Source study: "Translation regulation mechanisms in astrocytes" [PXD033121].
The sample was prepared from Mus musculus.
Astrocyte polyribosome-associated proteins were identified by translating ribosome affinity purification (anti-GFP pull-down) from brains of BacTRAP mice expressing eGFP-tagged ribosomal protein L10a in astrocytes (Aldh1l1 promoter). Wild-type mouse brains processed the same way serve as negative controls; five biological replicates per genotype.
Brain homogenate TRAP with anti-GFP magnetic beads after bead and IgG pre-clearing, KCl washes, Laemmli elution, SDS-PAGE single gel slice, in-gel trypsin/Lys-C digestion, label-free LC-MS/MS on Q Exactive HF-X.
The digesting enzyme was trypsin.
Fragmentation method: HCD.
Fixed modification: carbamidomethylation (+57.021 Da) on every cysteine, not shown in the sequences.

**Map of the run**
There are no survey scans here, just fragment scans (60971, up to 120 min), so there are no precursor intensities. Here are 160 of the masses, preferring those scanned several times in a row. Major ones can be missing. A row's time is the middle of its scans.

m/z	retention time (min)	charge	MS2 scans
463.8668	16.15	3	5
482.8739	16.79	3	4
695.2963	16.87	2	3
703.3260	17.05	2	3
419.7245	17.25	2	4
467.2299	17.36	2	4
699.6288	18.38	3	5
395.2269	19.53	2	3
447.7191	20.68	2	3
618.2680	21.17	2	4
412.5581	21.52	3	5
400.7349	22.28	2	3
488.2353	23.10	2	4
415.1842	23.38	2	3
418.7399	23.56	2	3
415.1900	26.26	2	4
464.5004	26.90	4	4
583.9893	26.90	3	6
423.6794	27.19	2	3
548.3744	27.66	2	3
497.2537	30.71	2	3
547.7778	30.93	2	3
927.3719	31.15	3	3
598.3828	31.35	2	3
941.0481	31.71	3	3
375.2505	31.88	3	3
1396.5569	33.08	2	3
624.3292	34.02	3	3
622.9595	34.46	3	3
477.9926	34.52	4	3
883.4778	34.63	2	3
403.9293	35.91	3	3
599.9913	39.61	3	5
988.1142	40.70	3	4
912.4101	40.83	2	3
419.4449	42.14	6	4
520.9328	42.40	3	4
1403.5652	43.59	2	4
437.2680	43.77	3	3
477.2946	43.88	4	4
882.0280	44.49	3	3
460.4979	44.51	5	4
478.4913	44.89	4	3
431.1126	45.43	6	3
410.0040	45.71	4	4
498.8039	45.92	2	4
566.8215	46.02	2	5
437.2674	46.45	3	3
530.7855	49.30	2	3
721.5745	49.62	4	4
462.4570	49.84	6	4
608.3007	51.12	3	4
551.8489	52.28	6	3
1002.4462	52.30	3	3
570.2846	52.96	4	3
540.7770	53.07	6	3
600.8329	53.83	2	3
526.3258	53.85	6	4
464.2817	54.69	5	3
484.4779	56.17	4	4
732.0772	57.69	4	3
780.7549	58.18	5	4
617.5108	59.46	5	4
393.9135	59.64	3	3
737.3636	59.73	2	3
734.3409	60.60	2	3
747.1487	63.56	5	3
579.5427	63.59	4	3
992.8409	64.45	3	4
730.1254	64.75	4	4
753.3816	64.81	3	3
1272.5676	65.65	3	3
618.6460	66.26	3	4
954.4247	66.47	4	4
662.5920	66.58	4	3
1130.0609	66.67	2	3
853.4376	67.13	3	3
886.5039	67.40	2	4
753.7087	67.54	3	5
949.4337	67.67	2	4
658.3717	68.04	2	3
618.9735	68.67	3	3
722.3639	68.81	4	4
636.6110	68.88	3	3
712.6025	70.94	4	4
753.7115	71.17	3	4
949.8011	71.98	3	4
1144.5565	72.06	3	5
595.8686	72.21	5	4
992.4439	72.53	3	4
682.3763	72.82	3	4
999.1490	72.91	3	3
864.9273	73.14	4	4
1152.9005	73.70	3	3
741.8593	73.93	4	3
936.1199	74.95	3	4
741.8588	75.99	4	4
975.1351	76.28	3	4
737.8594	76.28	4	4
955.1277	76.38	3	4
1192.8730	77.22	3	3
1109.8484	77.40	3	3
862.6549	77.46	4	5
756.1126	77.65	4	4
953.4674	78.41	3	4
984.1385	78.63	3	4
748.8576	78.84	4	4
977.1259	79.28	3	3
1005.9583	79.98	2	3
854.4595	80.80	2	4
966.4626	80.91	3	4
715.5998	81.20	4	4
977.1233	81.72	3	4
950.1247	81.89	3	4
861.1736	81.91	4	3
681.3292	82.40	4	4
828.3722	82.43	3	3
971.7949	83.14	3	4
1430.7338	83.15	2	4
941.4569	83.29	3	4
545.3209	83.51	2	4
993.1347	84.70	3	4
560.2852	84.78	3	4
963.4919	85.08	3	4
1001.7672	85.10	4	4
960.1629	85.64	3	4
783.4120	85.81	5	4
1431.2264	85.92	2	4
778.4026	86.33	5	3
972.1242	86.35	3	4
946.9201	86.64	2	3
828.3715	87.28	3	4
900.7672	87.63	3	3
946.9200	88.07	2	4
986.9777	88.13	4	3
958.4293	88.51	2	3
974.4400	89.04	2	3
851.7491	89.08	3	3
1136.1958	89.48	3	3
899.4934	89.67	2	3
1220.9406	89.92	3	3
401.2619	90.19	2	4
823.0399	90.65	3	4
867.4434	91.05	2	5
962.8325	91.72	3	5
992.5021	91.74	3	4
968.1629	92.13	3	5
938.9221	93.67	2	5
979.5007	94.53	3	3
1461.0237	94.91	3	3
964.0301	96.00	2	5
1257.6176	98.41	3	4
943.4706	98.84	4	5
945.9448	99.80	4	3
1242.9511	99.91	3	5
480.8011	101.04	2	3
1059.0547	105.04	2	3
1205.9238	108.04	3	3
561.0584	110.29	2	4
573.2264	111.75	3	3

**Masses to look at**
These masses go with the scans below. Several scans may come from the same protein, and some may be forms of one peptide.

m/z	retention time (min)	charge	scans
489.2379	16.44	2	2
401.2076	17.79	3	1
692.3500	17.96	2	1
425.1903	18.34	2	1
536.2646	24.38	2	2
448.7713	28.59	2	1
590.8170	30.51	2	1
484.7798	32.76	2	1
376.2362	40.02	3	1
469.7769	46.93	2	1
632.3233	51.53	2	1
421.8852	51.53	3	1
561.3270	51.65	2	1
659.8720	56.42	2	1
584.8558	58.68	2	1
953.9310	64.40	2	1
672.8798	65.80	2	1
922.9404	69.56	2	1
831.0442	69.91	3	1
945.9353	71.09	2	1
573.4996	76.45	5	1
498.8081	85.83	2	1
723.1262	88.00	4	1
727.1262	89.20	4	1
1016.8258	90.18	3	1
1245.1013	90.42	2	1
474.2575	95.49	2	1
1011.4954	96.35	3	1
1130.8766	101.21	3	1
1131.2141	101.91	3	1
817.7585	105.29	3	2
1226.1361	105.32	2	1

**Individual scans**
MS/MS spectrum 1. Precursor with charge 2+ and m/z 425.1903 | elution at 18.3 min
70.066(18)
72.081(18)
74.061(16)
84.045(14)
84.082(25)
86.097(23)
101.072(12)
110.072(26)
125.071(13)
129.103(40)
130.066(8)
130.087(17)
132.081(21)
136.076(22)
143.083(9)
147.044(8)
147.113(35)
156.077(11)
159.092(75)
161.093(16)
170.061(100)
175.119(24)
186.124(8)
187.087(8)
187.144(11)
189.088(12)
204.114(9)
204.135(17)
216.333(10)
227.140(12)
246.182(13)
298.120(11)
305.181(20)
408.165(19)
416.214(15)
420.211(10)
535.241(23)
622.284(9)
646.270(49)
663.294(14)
Identified fragments:
y1 +K	147.113
y2 +G	204.135
y3 +T	305.181
y4 +D	420.211
y5 +D	535.241
y6 +Q	663.294
y1-H2O	129.103
y1-NH3	130.087
y2-H2O	186.124
y6-NH3	646.270
b2-NH3	298.120
immonium T	74.061
immonium Q-NH3	84.045
immonium K-NH3	84.082
immonium Q	101.072
immonium W	159.092
Putative IDs:
#1 WQDDTGK: secure

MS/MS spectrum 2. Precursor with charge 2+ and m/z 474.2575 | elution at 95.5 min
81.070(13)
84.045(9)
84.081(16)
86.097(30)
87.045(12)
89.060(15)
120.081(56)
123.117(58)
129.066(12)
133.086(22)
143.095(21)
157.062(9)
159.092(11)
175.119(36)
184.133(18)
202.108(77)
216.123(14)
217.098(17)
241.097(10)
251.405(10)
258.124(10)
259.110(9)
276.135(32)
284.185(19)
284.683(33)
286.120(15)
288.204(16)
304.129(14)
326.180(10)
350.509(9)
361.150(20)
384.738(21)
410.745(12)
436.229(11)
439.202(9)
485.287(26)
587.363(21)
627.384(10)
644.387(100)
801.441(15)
Identified fragments:
y1 +R	175.119
y2 +L	288.204
y4 +IW	587.363
y5 +G	644.387
b1 +[Acetyl]-N	157.062
b2 +F	304.129
b3 +G	361.150
b2-H2O	286.120
a1	129.066
a2	276.135
immonium L/I	86.097
immonium F	120.081
immonium W	159.092
Putative IDs:
#1 [Acetyl]-NFGIWLR: probable

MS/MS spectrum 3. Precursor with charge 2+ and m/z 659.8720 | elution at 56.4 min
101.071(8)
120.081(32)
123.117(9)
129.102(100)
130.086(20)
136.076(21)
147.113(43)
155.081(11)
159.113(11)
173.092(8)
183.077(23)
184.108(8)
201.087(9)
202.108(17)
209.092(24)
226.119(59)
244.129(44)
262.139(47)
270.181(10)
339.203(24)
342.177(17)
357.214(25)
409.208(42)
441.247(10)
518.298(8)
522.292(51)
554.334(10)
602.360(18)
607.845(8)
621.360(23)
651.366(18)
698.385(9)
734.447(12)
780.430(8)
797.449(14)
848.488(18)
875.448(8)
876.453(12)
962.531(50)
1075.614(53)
Identified fragments:
y1 +K	147.113
y2 +D	262.139
y3 +F	409.208
y4 +L	522.292
y5 +V	621.360
y6 +L	734.447
y7 +N	848.488
y8 +N	962.531
y9 +L	1075.614
y10(2+) +K	602.360
b2 +DK	244.129
b3 +L	357.214
b6 +NNL	698.385
b7 +V	797.449
y1-H2O	129.102
y1-NH3	130.086
b2-H2O	226.119
b3-H2O	339.203
b7-NH3	780.430
internal LNN	342.177
internal NNLV	441.247
immonium F	120.081
Putative IDs:
#1 DKLNNLVLFDK: secure

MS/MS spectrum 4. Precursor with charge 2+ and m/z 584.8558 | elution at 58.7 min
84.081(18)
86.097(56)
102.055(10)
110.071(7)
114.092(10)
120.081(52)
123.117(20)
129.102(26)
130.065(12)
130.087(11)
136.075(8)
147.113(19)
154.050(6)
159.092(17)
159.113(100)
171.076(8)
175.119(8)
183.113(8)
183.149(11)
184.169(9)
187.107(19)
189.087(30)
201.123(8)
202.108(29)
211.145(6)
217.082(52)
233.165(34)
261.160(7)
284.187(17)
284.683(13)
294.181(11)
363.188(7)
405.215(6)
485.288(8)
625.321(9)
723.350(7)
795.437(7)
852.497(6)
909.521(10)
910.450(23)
Identified fragments: none
Putative IDs: unidentified

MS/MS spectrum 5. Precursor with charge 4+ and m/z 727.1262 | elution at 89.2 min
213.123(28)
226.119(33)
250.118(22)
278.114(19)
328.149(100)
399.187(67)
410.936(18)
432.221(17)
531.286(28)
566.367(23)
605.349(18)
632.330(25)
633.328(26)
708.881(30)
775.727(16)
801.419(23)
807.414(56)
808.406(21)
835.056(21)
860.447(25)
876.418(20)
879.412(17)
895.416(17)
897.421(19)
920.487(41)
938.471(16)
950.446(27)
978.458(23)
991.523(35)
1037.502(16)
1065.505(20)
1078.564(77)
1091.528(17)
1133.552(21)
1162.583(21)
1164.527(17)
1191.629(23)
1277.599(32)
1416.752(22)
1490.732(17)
Identified fragments:
y5	605.349
y7 +SD	807.414
y8 +L	920.487
y9 +A	991.523
y10 +S	1078.564
y11 +L	1191.629
y14 +PGA	1416.752
y14(2+)	708.881
b2 +[Acetyl]-VA	213.123
b3 +D	328.149
b4 +A	399.187
b10-NH3	879.412
internal PGA	226.119
Putative IDs:
#1 [Acetyl]-VADALANAAGHLDDLPGALSALSDLHAHK: uncertain

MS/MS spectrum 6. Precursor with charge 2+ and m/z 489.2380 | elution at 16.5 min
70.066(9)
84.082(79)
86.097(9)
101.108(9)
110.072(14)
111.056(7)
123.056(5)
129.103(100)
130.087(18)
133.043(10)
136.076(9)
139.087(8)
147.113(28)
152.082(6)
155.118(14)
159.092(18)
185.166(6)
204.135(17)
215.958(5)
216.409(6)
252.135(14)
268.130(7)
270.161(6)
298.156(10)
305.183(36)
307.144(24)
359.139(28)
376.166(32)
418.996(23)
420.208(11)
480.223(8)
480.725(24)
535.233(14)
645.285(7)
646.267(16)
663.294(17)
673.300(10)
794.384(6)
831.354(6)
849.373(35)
Against scan 1, this peptide measures about 128.10 Da heavier. Shared peaks include that scan's y1, y2, y3, y4, y5 and y6.
Identified fragments:
y1 +K	147.113
y2 +G	204.135
y3 +T	305.183
y4 +D	420.208
y5 +D	535.233
y6 +Q	663.294
y7 +W	849.373
b5	673.300
b7 +TG	831.354
y1-H2O	129.103
y1-NH3	130.087
y6-H2O	645.285
y6-NH3	646.267
b2-NH3	298.156
a1	101.108
precursor-NH3(2+)	480.725
immonium K-NH3	84.082
immonium W	159.092
Putative IDs:
#1 KWQDDTGK: secure

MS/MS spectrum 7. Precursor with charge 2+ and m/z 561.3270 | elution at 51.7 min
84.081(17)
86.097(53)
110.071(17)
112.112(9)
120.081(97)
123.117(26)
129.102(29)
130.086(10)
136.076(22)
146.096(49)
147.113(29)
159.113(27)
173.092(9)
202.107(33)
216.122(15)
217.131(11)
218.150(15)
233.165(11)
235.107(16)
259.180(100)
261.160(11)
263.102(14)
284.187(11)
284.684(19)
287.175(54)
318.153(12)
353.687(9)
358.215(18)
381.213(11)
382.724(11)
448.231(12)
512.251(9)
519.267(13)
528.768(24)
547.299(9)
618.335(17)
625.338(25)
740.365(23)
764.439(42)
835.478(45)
Identified fragments:
y1 +K	147.113
y2 +A	218.150
y7	764.439
y7(2+)	382.724
y8 +A	835.478
b2 +[Delta:H(2)C(2)]-IF	287.175
b3 +A	358.215
b6(2+) +PNH	353.687
y1-H2O	129.102
y1-NH3	130.086
a1	112.112
a2	259.180
internal PNHV	448.231
internal PNHVV	547.299
internal PNHVVA	618.335
immonium K-NH3	84.081
immonium L/I	86.097
immonium H	110.071
immonium F	120.081
Putative IDs:
#1 [Delta:H(2)C(2)]-IFAPNHVVAK: favoured

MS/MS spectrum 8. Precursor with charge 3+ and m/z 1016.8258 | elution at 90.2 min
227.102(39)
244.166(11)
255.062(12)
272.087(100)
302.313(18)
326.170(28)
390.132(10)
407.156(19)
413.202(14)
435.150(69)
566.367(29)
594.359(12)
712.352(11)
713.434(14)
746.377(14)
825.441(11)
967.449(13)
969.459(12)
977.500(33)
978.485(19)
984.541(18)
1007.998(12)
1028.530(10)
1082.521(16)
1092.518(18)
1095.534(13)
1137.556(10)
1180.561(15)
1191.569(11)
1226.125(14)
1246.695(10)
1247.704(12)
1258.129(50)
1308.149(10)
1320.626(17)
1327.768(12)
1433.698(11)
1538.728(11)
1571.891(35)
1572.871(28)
Identified fragments:
y8	977.500
y9 +D	1092.518
y11 +EV	1320.626
y12 +I	1433.698
y19(2+)	1095.534
y22(2+) +PEV	1258.129
b2 +[Acetyl]-DN	272.087
b3 +Y	435.150
y17-NH3(2+)	1007.998
y22-CH4SO(2+)	1226.125
b2-NH3	255.062
a3	407.156
internal PE	227.102
internal VPE	326.170
internal PEVS	413.202
Putative IDs:
#1 [Acetyl]-DNYVPEVSALDQEIIEVDPDTKEM[Oxidation]LK: outside chance

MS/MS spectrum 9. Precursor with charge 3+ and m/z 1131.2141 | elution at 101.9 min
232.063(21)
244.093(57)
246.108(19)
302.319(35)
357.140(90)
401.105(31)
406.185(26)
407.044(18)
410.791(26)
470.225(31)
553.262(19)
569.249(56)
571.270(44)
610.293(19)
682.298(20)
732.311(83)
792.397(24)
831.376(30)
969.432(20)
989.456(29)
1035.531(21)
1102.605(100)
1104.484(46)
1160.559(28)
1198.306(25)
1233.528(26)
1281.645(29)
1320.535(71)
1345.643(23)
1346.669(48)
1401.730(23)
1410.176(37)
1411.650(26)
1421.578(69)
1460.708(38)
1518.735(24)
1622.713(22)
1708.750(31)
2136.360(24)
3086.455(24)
Identified fragments:
y3 +CAR	406.185
y4 +Y	569.249
y5 +Y	732.311
y6 +V	831.376
y8 +SA	989.456
y9 +D	1104.484
y10 +E	1233.528
y11 +S	1320.535
b20(2+)	1035.531
y28-H2O	3086.455
internal SGT	246.108
Putative IDs:
#1 ATLTVDKSSGTAHMELRSLASEDSAVYYCAR as its M+2 isotope: probable

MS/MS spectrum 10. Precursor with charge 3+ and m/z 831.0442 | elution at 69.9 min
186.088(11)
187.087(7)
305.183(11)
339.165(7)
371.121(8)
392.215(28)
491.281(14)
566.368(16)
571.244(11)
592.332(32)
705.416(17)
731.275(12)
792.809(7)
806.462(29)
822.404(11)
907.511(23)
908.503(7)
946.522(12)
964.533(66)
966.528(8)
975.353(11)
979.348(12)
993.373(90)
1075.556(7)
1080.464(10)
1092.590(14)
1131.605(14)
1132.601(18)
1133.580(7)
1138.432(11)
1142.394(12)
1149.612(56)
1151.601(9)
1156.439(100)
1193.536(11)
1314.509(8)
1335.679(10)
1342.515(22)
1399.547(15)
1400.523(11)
Identified fragments: none
Putative IDs: none found

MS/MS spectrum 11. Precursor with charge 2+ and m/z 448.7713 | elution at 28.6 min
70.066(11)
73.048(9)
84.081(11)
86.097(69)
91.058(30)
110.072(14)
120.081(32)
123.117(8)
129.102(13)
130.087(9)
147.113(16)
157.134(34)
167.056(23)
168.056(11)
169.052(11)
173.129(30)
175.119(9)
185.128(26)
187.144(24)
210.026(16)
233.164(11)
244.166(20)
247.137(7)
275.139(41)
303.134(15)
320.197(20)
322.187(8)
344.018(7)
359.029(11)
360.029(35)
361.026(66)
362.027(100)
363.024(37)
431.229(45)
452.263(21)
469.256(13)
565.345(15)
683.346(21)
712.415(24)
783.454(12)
Identified fragments:
y1 +K	147.113
y2 +P	244.166
y4 +AH	452.263
y5 +I	565.345
y6 +F	712.415
y7 +A	783.454
b2 +LA	185.128
y1-H2O	129.102
y1-NH3	130.087
a2	157.134
internal IAH	322.187
internal FIAH	469.256
immonium P	70.066
immonium K-NH3	84.081
immonium L/I	86.097
immonium H	110.072
immonium F	120.081
Putative IDs:
#1 LAFIAHPK: secure

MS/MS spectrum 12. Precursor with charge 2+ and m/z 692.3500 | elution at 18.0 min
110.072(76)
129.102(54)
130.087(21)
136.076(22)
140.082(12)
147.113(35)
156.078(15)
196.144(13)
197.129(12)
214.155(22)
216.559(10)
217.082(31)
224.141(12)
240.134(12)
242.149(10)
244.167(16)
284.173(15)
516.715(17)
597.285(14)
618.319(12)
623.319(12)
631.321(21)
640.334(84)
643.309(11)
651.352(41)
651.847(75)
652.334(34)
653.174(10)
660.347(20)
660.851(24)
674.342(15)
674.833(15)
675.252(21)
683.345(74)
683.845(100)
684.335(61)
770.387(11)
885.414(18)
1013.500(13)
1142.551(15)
Identified fragments:
y1 +K	147.113
y5	623.319
y6 +F	770.387
y7 +D	885.414
y8 +K	1013.500
y9 +E	1142.551
b2 +QL	242.149
y1-H2O	129.102
y1-NH3	130.087
b2-H2O	224.141
b5-NH3	597.285
a2	214.155
precursor-CH4SO(2+)	660.347
precursor-H2O(2+)	683.345
precursor-NH3(2+)	683.845
precursor-CH4SO(2+) isotope	660.851
Putative IDs:
#1 QLEKDFNSM[Oxidation]KK: secure

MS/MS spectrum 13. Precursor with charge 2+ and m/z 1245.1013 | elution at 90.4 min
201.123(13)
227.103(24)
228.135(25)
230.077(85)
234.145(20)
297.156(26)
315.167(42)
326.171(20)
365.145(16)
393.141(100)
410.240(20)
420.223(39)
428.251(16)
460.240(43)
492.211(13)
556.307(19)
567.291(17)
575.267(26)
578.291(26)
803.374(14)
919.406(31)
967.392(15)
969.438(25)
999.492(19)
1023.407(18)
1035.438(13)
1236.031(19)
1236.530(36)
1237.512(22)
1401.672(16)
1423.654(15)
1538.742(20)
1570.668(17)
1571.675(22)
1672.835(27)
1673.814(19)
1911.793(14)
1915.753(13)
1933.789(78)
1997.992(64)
Identified fragments:
y4	460.240
y5 +D	575.267
y7 +EV	803.374
y12	1401.672
y15 +SAL	1672.835
y18 +PEV	1997.992
y18(2+)	999.492
b2 +DN	230.077
b3 +Y	393.141
b4 +V	492.211
a3	365.145
internal VPE	326.171
Putative IDs:
#1 DNYVPEVSALDQEIIEVDPDTK: probable

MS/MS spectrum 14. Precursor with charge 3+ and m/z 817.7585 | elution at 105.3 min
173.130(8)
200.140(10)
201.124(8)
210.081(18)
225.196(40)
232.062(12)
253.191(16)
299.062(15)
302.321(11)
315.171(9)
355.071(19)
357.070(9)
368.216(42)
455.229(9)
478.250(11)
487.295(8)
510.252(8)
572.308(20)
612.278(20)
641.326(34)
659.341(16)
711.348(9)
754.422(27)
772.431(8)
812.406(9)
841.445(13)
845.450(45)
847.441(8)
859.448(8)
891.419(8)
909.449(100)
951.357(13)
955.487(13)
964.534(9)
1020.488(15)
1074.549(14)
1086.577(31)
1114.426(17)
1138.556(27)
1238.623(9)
Identified fragments:
y5	612.278
y6 +V	711.348
y7 +T	812.406
y8 +P	909.449
y8(2+)	455.229
y10 +TQ	1138.556
b2 +[Delta:H(2)C(2)]-LL	253.191
b3 +D	368.216
b5 +FG	572.308
b6 +S	659.341
b7 +L	772.431
b8 +S	859.448
b10 +NL	1086.577
y8-CH4SO	845.450
y9-NH3	1020.488
y9-H2O(2+)	510.252
b6-H2O	641.326
b7-H2O	754.422
b8-H2O	841.445
b9-H2O	955.487
a2	225.196
internal SL-CO	173.130
internal SL	201.124
Putative IDs:
#1 [Delta:H(2)C(2)]-LLDFGSLSNLQVTQPTVGM[Oxidation]NFK: probable

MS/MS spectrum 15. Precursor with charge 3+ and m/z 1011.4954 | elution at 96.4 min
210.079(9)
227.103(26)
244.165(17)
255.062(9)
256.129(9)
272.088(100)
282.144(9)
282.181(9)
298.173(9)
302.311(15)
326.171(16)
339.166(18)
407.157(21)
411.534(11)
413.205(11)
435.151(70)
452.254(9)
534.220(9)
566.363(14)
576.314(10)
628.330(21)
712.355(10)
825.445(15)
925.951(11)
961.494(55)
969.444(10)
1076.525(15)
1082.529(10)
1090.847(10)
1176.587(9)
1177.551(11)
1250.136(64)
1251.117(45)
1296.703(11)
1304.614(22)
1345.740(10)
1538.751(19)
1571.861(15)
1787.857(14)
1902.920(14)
Identified fragments:
y8	961.494
y9 +D	1076.525
y16	1902.920
y22(2+)	1250.136
b2 +[Acetyl]-DN	272.088
b3 +Y	435.151
b4 +V	534.220
b2-NH3	255.062
a3	407.157
internal PE	227.103
internal VPE	326.171
internal PEVS	413.205
Putative IDs:
#1 [Acetyl]-DNYVPEVSALDQEIIEVDPDTKEMLK: outside chance

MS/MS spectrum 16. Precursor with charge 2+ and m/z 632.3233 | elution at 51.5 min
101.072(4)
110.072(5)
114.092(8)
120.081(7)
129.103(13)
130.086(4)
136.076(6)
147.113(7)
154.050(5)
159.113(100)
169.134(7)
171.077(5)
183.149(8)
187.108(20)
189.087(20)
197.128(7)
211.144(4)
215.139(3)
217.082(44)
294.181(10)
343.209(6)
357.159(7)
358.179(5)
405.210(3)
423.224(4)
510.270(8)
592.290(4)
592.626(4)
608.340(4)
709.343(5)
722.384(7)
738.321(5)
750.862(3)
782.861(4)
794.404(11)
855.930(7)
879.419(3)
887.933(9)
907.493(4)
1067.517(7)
Identified fragments:
y3 +PAR	343.209
y7	794.404
y8 +I	907.493
y9 +C	1067.517
b2 +[Delta:H(2)C(2)]-VA	197.128
b3 +C	357.159
a2	169.134
immonium H	110.072
Putative IDs:
#1 [Delta:H(2)C(2)]-VACIGAWHPAR: outside chance

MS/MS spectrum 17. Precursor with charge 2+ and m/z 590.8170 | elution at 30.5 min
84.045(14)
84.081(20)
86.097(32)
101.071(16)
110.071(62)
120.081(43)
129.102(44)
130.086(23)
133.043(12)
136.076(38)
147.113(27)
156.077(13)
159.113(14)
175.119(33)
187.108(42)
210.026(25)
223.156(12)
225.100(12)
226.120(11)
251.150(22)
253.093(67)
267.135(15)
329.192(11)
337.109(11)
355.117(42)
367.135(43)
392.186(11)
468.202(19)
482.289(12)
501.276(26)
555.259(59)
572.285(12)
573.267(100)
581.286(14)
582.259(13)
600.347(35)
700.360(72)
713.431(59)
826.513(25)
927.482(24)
Identified fragments:
y1 +R	175.119
y3 +PG	329.192
y5 +AT	501.276
y6 +V	600.347
y7 +L	713.431
y8 +L	826.513
y9(2+) +H	482.289
b3 +GCH	355.117
b4 +L	468.202
b5 +L	581.286
b3-H2O	337.109
immonium L/I	86.097
immonium H	110.071
immonium C(cam)	133.043
Putative IDs:
#1 GCHLLVATPGR: secure

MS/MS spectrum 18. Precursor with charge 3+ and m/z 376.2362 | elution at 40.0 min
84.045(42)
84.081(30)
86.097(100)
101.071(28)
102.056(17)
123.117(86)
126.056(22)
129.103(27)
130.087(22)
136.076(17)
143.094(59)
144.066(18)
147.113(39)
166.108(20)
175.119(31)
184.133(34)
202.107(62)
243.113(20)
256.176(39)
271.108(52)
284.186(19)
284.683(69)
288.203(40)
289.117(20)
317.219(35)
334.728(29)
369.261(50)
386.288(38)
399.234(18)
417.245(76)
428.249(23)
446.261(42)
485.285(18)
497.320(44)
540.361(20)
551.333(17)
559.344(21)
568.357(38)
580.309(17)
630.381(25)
Identified fragments:
y1 +K	147.113
y3 +GL	317.219
y4 +E	446.261
y5 +L	559.344
y6 +A	630.381
b2 +RV	256.176
b3 +L	369.261
b4 +Q	497.320
b5 +A	568.357
b5(2+)	284.683
y1-H2O	129.103
y1-NH3	130.087
y4-H2O	428.249
b5-NH3	551.333
a5	540.361
immonium E-H2O	84.045
immonium K-NH3	84.081
immonium L/I	86.097
immonium Q	101.071
immonium E	102.056
Putative IDs:
#1 RVLQALEGLK: secure

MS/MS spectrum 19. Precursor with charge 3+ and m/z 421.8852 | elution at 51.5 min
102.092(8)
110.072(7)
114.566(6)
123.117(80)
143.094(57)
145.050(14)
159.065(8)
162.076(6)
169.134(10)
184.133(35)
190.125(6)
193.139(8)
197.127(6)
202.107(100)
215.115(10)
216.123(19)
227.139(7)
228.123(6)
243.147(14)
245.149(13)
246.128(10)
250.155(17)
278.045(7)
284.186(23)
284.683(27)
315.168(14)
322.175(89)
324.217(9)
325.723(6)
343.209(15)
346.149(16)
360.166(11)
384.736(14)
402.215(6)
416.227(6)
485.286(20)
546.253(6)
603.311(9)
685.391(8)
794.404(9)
Identified fragments: none
Putative IDs: no peptide assigned

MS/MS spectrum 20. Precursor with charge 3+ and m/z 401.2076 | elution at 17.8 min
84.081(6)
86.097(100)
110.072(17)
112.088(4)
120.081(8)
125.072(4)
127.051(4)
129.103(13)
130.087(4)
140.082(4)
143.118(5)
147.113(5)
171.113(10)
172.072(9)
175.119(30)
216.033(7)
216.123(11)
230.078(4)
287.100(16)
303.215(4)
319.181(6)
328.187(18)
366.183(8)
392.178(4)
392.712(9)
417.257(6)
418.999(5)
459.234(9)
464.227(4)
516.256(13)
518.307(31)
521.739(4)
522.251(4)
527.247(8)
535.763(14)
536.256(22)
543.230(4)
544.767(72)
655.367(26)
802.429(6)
Identified fragments:
y1 +R	175.119
y2 +K	303.215
y3 +N	417.257
y4 +T	518.307
y5 +H	655.367
y5(2+)	328.187
y6 +F	802.429
y7(2+) +D	459.234
y8(2+) +N	516.256
y9(2+) +G	544.767
b2 +LG	171.113
y5-H2O(2+)	319.181
y6-H2O(2+)	392.712
y9-H2O(2+)	535.763
y9-NH3(2+)	536.256
a2	143.118
internal GN	172.072
internal ND	230.078
internal GND	287.100
immonium K-NH3	84.081
immonium L/I	86.097
immonium H	110.072
immonium R-NH3	112.088
immonium F	120.081
Putative IDs:
#1 LGNDFHTNKR: secure

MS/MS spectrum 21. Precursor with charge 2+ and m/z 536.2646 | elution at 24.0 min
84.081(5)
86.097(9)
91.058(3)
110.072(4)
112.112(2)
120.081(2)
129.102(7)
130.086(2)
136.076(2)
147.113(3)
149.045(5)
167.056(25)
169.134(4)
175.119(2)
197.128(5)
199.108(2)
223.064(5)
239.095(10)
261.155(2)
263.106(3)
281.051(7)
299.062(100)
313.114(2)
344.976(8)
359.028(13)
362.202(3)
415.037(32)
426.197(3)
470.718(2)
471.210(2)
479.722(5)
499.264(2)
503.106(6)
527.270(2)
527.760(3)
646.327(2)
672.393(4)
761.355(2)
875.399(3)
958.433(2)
Identified fragments: none
Putative IDs: unidentified

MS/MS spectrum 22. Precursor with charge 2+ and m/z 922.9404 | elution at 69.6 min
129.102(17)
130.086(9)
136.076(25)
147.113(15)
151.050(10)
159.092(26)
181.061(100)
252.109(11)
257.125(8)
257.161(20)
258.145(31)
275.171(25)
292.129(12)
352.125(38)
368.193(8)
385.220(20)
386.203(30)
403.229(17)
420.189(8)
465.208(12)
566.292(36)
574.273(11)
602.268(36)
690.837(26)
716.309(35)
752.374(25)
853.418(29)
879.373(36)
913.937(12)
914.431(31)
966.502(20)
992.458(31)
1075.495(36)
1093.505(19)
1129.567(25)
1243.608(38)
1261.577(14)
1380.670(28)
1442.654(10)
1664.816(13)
Identified fragments:
y1 +K	147.113
y2 +Q	275.171
y3 +Q	403.229
y4 +Y	566.292
y5 +W	752.374
y6 +T	853.418
y7 +L	966.502
b8	879.373
b9 +L	992.458
b10 +T	1093.505
b12 +WY	1442.654
y1-H2O	129.102
y1-NH3	130.086
y2-H2O	257.161
y2-NH3	258.145
y3-H2O	385.220
y3-NH3	386.203
b10-H2O	1075.495
b11-H2O	1261.577
precursor-H2O(2+)	913.937
precursor-NH3(2+)	914.431
internal QQ	257.125
internal YQ	292.129
internal YQQ	420.189
immonium Y	136.076
immonium W	159.092
Putative IDs:
#1 ASENIYSNLTWYQQK: favoured

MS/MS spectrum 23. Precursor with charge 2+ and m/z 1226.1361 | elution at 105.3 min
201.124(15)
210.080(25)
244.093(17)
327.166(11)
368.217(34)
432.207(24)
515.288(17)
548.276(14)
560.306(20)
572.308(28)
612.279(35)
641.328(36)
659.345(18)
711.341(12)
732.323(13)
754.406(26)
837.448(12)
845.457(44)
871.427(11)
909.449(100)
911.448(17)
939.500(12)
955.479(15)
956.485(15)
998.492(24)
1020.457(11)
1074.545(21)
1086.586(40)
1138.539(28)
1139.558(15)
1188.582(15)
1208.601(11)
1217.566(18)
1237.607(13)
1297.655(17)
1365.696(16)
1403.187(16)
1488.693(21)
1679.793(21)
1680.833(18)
Identified fragments:
y5	612.279
y6 +V	711.341
y8 +PT	909.449
y10 +TQ	1138.539
y11 +V	1237.607
y12 +Q	1365.696
b3 +[Delta:H(2)C(2)]-LLD	368.217
b4 +F	515.288
b5 +G	572.308
b6 +S	659.345
b10	1086.586
b6-H2O	641.328
b7-H2O	754.406
b9-H2O	955.479
b9-NH3	956.485
internal SL	201.124
internal TQP	327.166
Putative IDs:
#1 [Delta:H(2)C(2)]-LLDFGSLSNLQVTQPTVGM[Oxidation]NFK: uncertain

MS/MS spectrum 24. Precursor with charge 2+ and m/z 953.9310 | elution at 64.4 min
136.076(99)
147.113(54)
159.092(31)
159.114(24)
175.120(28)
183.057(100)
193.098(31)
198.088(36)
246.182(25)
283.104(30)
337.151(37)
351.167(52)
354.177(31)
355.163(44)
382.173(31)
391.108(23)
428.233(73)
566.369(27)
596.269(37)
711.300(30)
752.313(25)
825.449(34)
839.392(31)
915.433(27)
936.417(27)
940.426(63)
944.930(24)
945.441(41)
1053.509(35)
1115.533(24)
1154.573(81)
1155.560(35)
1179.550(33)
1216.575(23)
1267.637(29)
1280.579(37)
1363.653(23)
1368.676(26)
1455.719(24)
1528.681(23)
Identified fragments:
y1 +K	147.113
y2 +V	246.182
y8	1179.550
y9 +T	1280.579
y11 +TF	1528.681
y10-CH4SO	1363.653
b3-H2O	198.088
precursor-H2O(2+)	944.930
immonium Y	136.076
immonium W	159.092
Putative IDs:
#1 ASGYTFTNYWM[Oxidation]HWVK: probable

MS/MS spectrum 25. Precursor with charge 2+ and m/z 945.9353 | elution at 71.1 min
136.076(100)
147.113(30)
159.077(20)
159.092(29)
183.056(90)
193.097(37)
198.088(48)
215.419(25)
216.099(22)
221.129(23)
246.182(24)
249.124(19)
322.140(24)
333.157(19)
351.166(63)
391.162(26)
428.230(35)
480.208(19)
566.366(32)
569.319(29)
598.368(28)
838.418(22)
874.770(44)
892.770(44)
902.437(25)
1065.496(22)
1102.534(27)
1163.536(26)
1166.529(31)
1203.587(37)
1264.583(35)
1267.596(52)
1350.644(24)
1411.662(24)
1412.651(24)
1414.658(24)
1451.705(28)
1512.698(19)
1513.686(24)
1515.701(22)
Against scan 24, this peptide measures about 15.99 Da lighter. Shared peaks include scan 24's y1 and y2. Shifted by that mass: that scan's y8 to 1163.536, y9 to 1264.583, y11 to 1512.698.
Identified fragments:
y1 +K	147.113
y2 +V	246.182
y4 +HW	569.319
y8	1163.536
y9 +T	1264.583
y10 +F	1411.662
y11 +T	1512.698
b2 +AS	159.077
b3 +G	216.099
b5 +YT	480.208
b3-H2O	198.088
internal GYT	322.140
immonium Y	136.076
immonium W	159.092
Putative IDs:
#1 ASGYTFTNYWMHWVK: secure

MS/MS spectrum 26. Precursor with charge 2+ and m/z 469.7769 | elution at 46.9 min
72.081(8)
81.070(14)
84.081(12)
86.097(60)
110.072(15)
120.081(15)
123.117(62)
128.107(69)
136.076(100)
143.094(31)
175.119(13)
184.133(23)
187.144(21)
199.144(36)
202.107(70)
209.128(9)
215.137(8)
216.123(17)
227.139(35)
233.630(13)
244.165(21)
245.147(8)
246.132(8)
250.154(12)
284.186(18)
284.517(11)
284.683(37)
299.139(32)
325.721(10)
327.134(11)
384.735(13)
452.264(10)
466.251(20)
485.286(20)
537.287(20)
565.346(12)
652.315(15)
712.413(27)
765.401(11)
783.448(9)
Against scan 11, this peptide measures about 42.01 Da heavier. The peaks in common include that scan's y2, y4, y5, y6 and y7. Shifted by that mass: scan 11's b2 to 227.139.
Identified fragments:
y2 +PK	244.165
y4 +AH	452.264
y5 +I	565.346
y6 +F	712.413
y7 +A	783.448
b2 +[Acetyl]-LA	227.139
b2-H2O	209.128
a1	128.107
a2	199.144
immonium K-NH3	84.081
immonium L/I	86.097
immonium H	110.072
immonium F	120.081
Putative IDs:
#1 [Acetyl]-LAFIAHPK: favoured

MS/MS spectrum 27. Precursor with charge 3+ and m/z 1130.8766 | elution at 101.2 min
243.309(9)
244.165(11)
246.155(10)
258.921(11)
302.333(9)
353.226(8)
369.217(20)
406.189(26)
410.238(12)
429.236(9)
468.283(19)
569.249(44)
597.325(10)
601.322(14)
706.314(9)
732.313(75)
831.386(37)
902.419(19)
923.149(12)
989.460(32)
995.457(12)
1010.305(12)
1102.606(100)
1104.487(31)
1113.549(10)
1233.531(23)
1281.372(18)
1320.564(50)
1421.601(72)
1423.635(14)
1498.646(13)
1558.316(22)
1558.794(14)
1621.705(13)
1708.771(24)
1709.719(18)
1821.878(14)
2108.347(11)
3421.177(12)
Identified fragments:
y2 +AR	246.155
y3 +C	406.189
y4 +Y	569.249
y5 +Y	732.313
y6 +V	831.386
y7 +A	902.419
y8 +S	989.460
y9 +D	1104.487
y10 +E	1233.531
y11 +S	1320.564
y17(2+)	995.457
b6	601.322
b4-H2O	369.217
b5-H2O	468.283
internal LTVD	429.236
Putative IDs:
#1 ATLTVDKSSGTAHMELRSLASEDSAVYYCAR as its M+1 isotope: probable

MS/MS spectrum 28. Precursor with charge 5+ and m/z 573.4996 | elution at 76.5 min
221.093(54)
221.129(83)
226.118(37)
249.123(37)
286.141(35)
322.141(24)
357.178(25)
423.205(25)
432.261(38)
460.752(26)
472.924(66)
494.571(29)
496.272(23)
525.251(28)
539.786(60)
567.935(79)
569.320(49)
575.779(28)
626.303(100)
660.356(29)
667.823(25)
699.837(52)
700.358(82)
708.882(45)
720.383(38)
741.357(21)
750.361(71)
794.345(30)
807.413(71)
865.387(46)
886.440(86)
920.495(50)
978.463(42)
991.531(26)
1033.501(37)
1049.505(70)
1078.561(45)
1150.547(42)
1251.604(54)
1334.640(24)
Identified fragments:
y6	720.383
y7 +S	807.413
y8 +L	920.495
y8(2+)	460.752
y9 +A	991.531
y9(2+)	496.272
y10 +S	1078.561
y10(2+)	539.786
y13(2+) +GAL	660.356
y14(2+) +P	708.882
y14(3+)	472.924
b3 +VAD	286.141
b4 +A	357.178
b14	1334.640
b14(2+)	667.823
internal PGA	226.118
Putative IDs:
#1 VADALANAAGHLDDLPGALSALSDLHAHK: probable

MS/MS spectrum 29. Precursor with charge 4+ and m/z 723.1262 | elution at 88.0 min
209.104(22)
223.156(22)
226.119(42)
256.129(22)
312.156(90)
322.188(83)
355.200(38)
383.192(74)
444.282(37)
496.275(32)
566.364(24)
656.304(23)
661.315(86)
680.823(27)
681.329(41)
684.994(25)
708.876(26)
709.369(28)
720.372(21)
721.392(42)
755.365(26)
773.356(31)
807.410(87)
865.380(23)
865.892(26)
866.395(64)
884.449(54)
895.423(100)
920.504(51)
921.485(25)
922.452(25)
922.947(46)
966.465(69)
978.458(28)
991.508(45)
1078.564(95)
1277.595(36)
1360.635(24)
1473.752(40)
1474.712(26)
Identified fragments:
y6	720.372
y7 +S	807.410
y8 +L	920.504
y10 +SA	1078.564
y14(2+)	708.876
b3 +[Delta:H(2)C(2)]-VAD	312.156
b4 +A	383.192
b5 +L	496.275
b14	1360.635
b14(2+)	680.823
b15 +L	1473.752
a4	355.200
internal PGA	226.119
internal LHA	322.188
b14(2+) isotope	681.329
Putative IDs:
#1 [Delta:H(2)C(2)]-VADALANAAGHLDDLPGALSALSDLHAHK: outside chance

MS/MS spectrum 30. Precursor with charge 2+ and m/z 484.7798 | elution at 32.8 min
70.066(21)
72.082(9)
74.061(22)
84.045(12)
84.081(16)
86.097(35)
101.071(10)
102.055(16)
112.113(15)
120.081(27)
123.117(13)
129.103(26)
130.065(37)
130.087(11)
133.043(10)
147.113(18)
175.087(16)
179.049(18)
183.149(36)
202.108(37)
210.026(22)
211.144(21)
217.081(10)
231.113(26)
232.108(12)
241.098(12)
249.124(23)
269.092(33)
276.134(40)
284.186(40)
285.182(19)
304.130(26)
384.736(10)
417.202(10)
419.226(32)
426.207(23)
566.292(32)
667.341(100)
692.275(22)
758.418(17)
Identified fragments: none
Putative IDs: unknown

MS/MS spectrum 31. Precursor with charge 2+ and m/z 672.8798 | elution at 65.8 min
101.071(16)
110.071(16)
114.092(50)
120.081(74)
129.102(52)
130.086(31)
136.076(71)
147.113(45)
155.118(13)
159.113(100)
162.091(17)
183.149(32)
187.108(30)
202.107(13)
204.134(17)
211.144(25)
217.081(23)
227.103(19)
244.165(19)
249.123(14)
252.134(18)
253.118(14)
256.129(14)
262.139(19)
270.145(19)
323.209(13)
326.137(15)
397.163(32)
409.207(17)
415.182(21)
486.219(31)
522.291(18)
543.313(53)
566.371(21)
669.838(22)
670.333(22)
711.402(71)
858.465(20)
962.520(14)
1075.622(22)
Relative to scan 3, the neutral mass is about 26.02 Da heavier. The peaks in common include that scan's y1, y2, y3, y4, y8 and y9. Shifted by that mass: scan 3's b2 to 270.145.
Identified fragments:
y1 +K	147.113
y2 +D	262.139
y3 +F	409.207
y4 +L	522.291
y8	962.520
y9 +L	1075.622
b2 +[Delta:H(2)C(2)]-DK	270.145
y1-H2O	129.102
y1-NH3	130.086
b2-H2O	252.134
b2-NH3	253.118
immonium F	120.081
Putative IDs:
#1 [Delta:H(2)C(2)]-DKLNNLVLFDK: favoured

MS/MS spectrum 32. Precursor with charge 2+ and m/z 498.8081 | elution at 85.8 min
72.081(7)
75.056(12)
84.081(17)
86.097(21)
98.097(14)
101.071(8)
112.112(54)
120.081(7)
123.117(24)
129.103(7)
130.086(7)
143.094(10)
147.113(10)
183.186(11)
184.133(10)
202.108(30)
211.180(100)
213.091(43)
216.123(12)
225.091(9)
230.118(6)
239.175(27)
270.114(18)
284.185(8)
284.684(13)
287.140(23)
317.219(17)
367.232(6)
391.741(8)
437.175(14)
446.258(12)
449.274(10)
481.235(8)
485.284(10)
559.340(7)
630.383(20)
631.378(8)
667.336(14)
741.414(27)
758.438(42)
Relative to scan 18, this peptide measures about 130.09 Da lighter. Recurring here: that scan's y1, y3, y4, y5 and y6. Moved by the same mass: scan 18's b3 to 239.175 (b2 here), b4 to 367.232 (b3 here).
Identified fragments:
y1 +K	147.113
y3 +GL	317.219
y4 +E	446.258
y5 +L	559.340
y6 +A	630.383
y7 +Q	758.438
b2 +[Delta:H(2)C(2)]-VL	239.175
b3 +Q	367.232
y1-H2O	129.103
y1-NH3	130.086
y7-NH3	741.414
a1	98.097
a2	211.180
immonium V	72.081
immonium K-NH3	84.081
immonium L/I	86.097
immonium Q	101.071
Putative IDs:
#1 [Delta:H(2)C(2)]-VLQALEGLK: favoured

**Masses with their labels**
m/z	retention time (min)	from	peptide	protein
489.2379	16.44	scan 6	KWQDDTGK	Rpl3
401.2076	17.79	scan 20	LGNDFHTNKR	Rps17
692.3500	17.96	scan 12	QLEKDFNSM[Oxidation]KK	Rpl3
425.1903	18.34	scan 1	WQDDTGK	Rpl3
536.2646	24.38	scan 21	unknown	-
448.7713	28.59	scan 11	LAFIAHPK	Rpl29
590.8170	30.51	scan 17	GCHLLVATPGR	Ddx3x (or a close relative)
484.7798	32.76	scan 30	unknown	-
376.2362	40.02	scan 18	RVLQALEGLK	Rps19
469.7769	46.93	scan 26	[Acetyl]-LAFIAHPK (uncertain)	Rpl29, if the peptide is right
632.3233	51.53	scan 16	[Delta:H(2)C(2)]-VACIGAWHPAR (only a guess)	Rpl3 (or a close relative), if the peptide is right
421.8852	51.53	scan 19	unknown	-
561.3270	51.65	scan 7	[Delta:H(2)C(2)]-IFAPNHVVAK (uncertain)	Rpl18a, if the peptide is right
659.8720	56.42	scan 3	DKLNNLVLFDK	Rps25
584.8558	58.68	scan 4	unknown	-
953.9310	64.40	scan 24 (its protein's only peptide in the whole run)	ASGYTFTNYWM[Oxidation]HWVK	IgM heavy chain VDJ region (X5J5C6) (rests on one peptide)
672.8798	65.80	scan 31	[Delta:H(2)C(2)]-DKLNNLVLFDK (uncertain)	Rps25, if the peptide is right
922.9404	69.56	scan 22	ASENIYSNLTWYQQK (uncertain)	-
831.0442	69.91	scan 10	unknown	-
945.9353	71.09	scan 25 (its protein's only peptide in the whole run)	ASGYTFTNYWMHWVK	IgM heavy chain VDJ region (X5J5C6) (rests on one peptide)
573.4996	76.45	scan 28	VADALANAAGHLDDLPGALSALSDLHAHK	Hba-a1
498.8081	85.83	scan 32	[Delta:H(2)C(2)]-VLQALEGLK (uncertain)	Rps19, if the peptide is right
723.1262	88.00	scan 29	[Delta:H(2)C(2)]-VADALANAAGHLDDLPGALSALSDLHAHK (only a guess)	Hba-a1, if the peptide is right
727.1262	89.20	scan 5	[Acetyl]-VADALANAAGHLDDLPGALSALSDLHAHK (only a guess)	Hba-a1, if the peptide is right
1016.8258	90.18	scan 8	[Acetyl]-DNYVPEVSALDQEIIEVDPDTKEM[Oxidation]LK (only a guess)	Rps17, if the peptide is right
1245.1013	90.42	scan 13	DNYVPEVSALDQEIIEVDPDTK	Rps17
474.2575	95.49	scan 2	[Acetyl]-NFGIWLR	Rpl18a
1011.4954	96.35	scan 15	[Acetyl]-DNYVPEVSALDQEIIEVDPDTKEMLK (only a guess)	Rps17, if the peptide is right
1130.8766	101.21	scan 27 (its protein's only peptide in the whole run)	ATLTVDKSSGTAHMELRSLASEDSAVYYCAR as its M+1 isotope	IgM heavy chain variable region (K7U639) (rests on one peptide)
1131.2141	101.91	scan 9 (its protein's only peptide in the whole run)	ATLTVDKSSGTAHMELRSLASEDSAVYYCAR as its M+2 isotope	IgM heavy chain variable region (K7U639) (rests on one peptide)
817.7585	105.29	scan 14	[Delta:H(2)C(2)]-LLDFGSLSNLQVTQPTVGM[Oxidation]NFK	Rps17
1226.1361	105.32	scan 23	[Delta:H(2)C(2)]-LLDFGSLSNLQVTQPTVGM[Oxidation]NFK (only a guess)	Rps17, if the peptide is right

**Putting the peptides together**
- Scans 1, 6 and 12: 3 peptides of Large ribosomal subunit protein uL3 (Rpl3, P27659). These scans cover residues 136-143 and 145-155 of its 403 residues. Scan 16 may belong here too.
- Scans 13, 14 and 20: 3 peptides of Small ribosomal subunit protein eS17 (Rps17, P63276). These scans cover residues 24-33, 82-103 and 108-129 of its 135 residues. Scans 8, 15 and 23 may belong here too.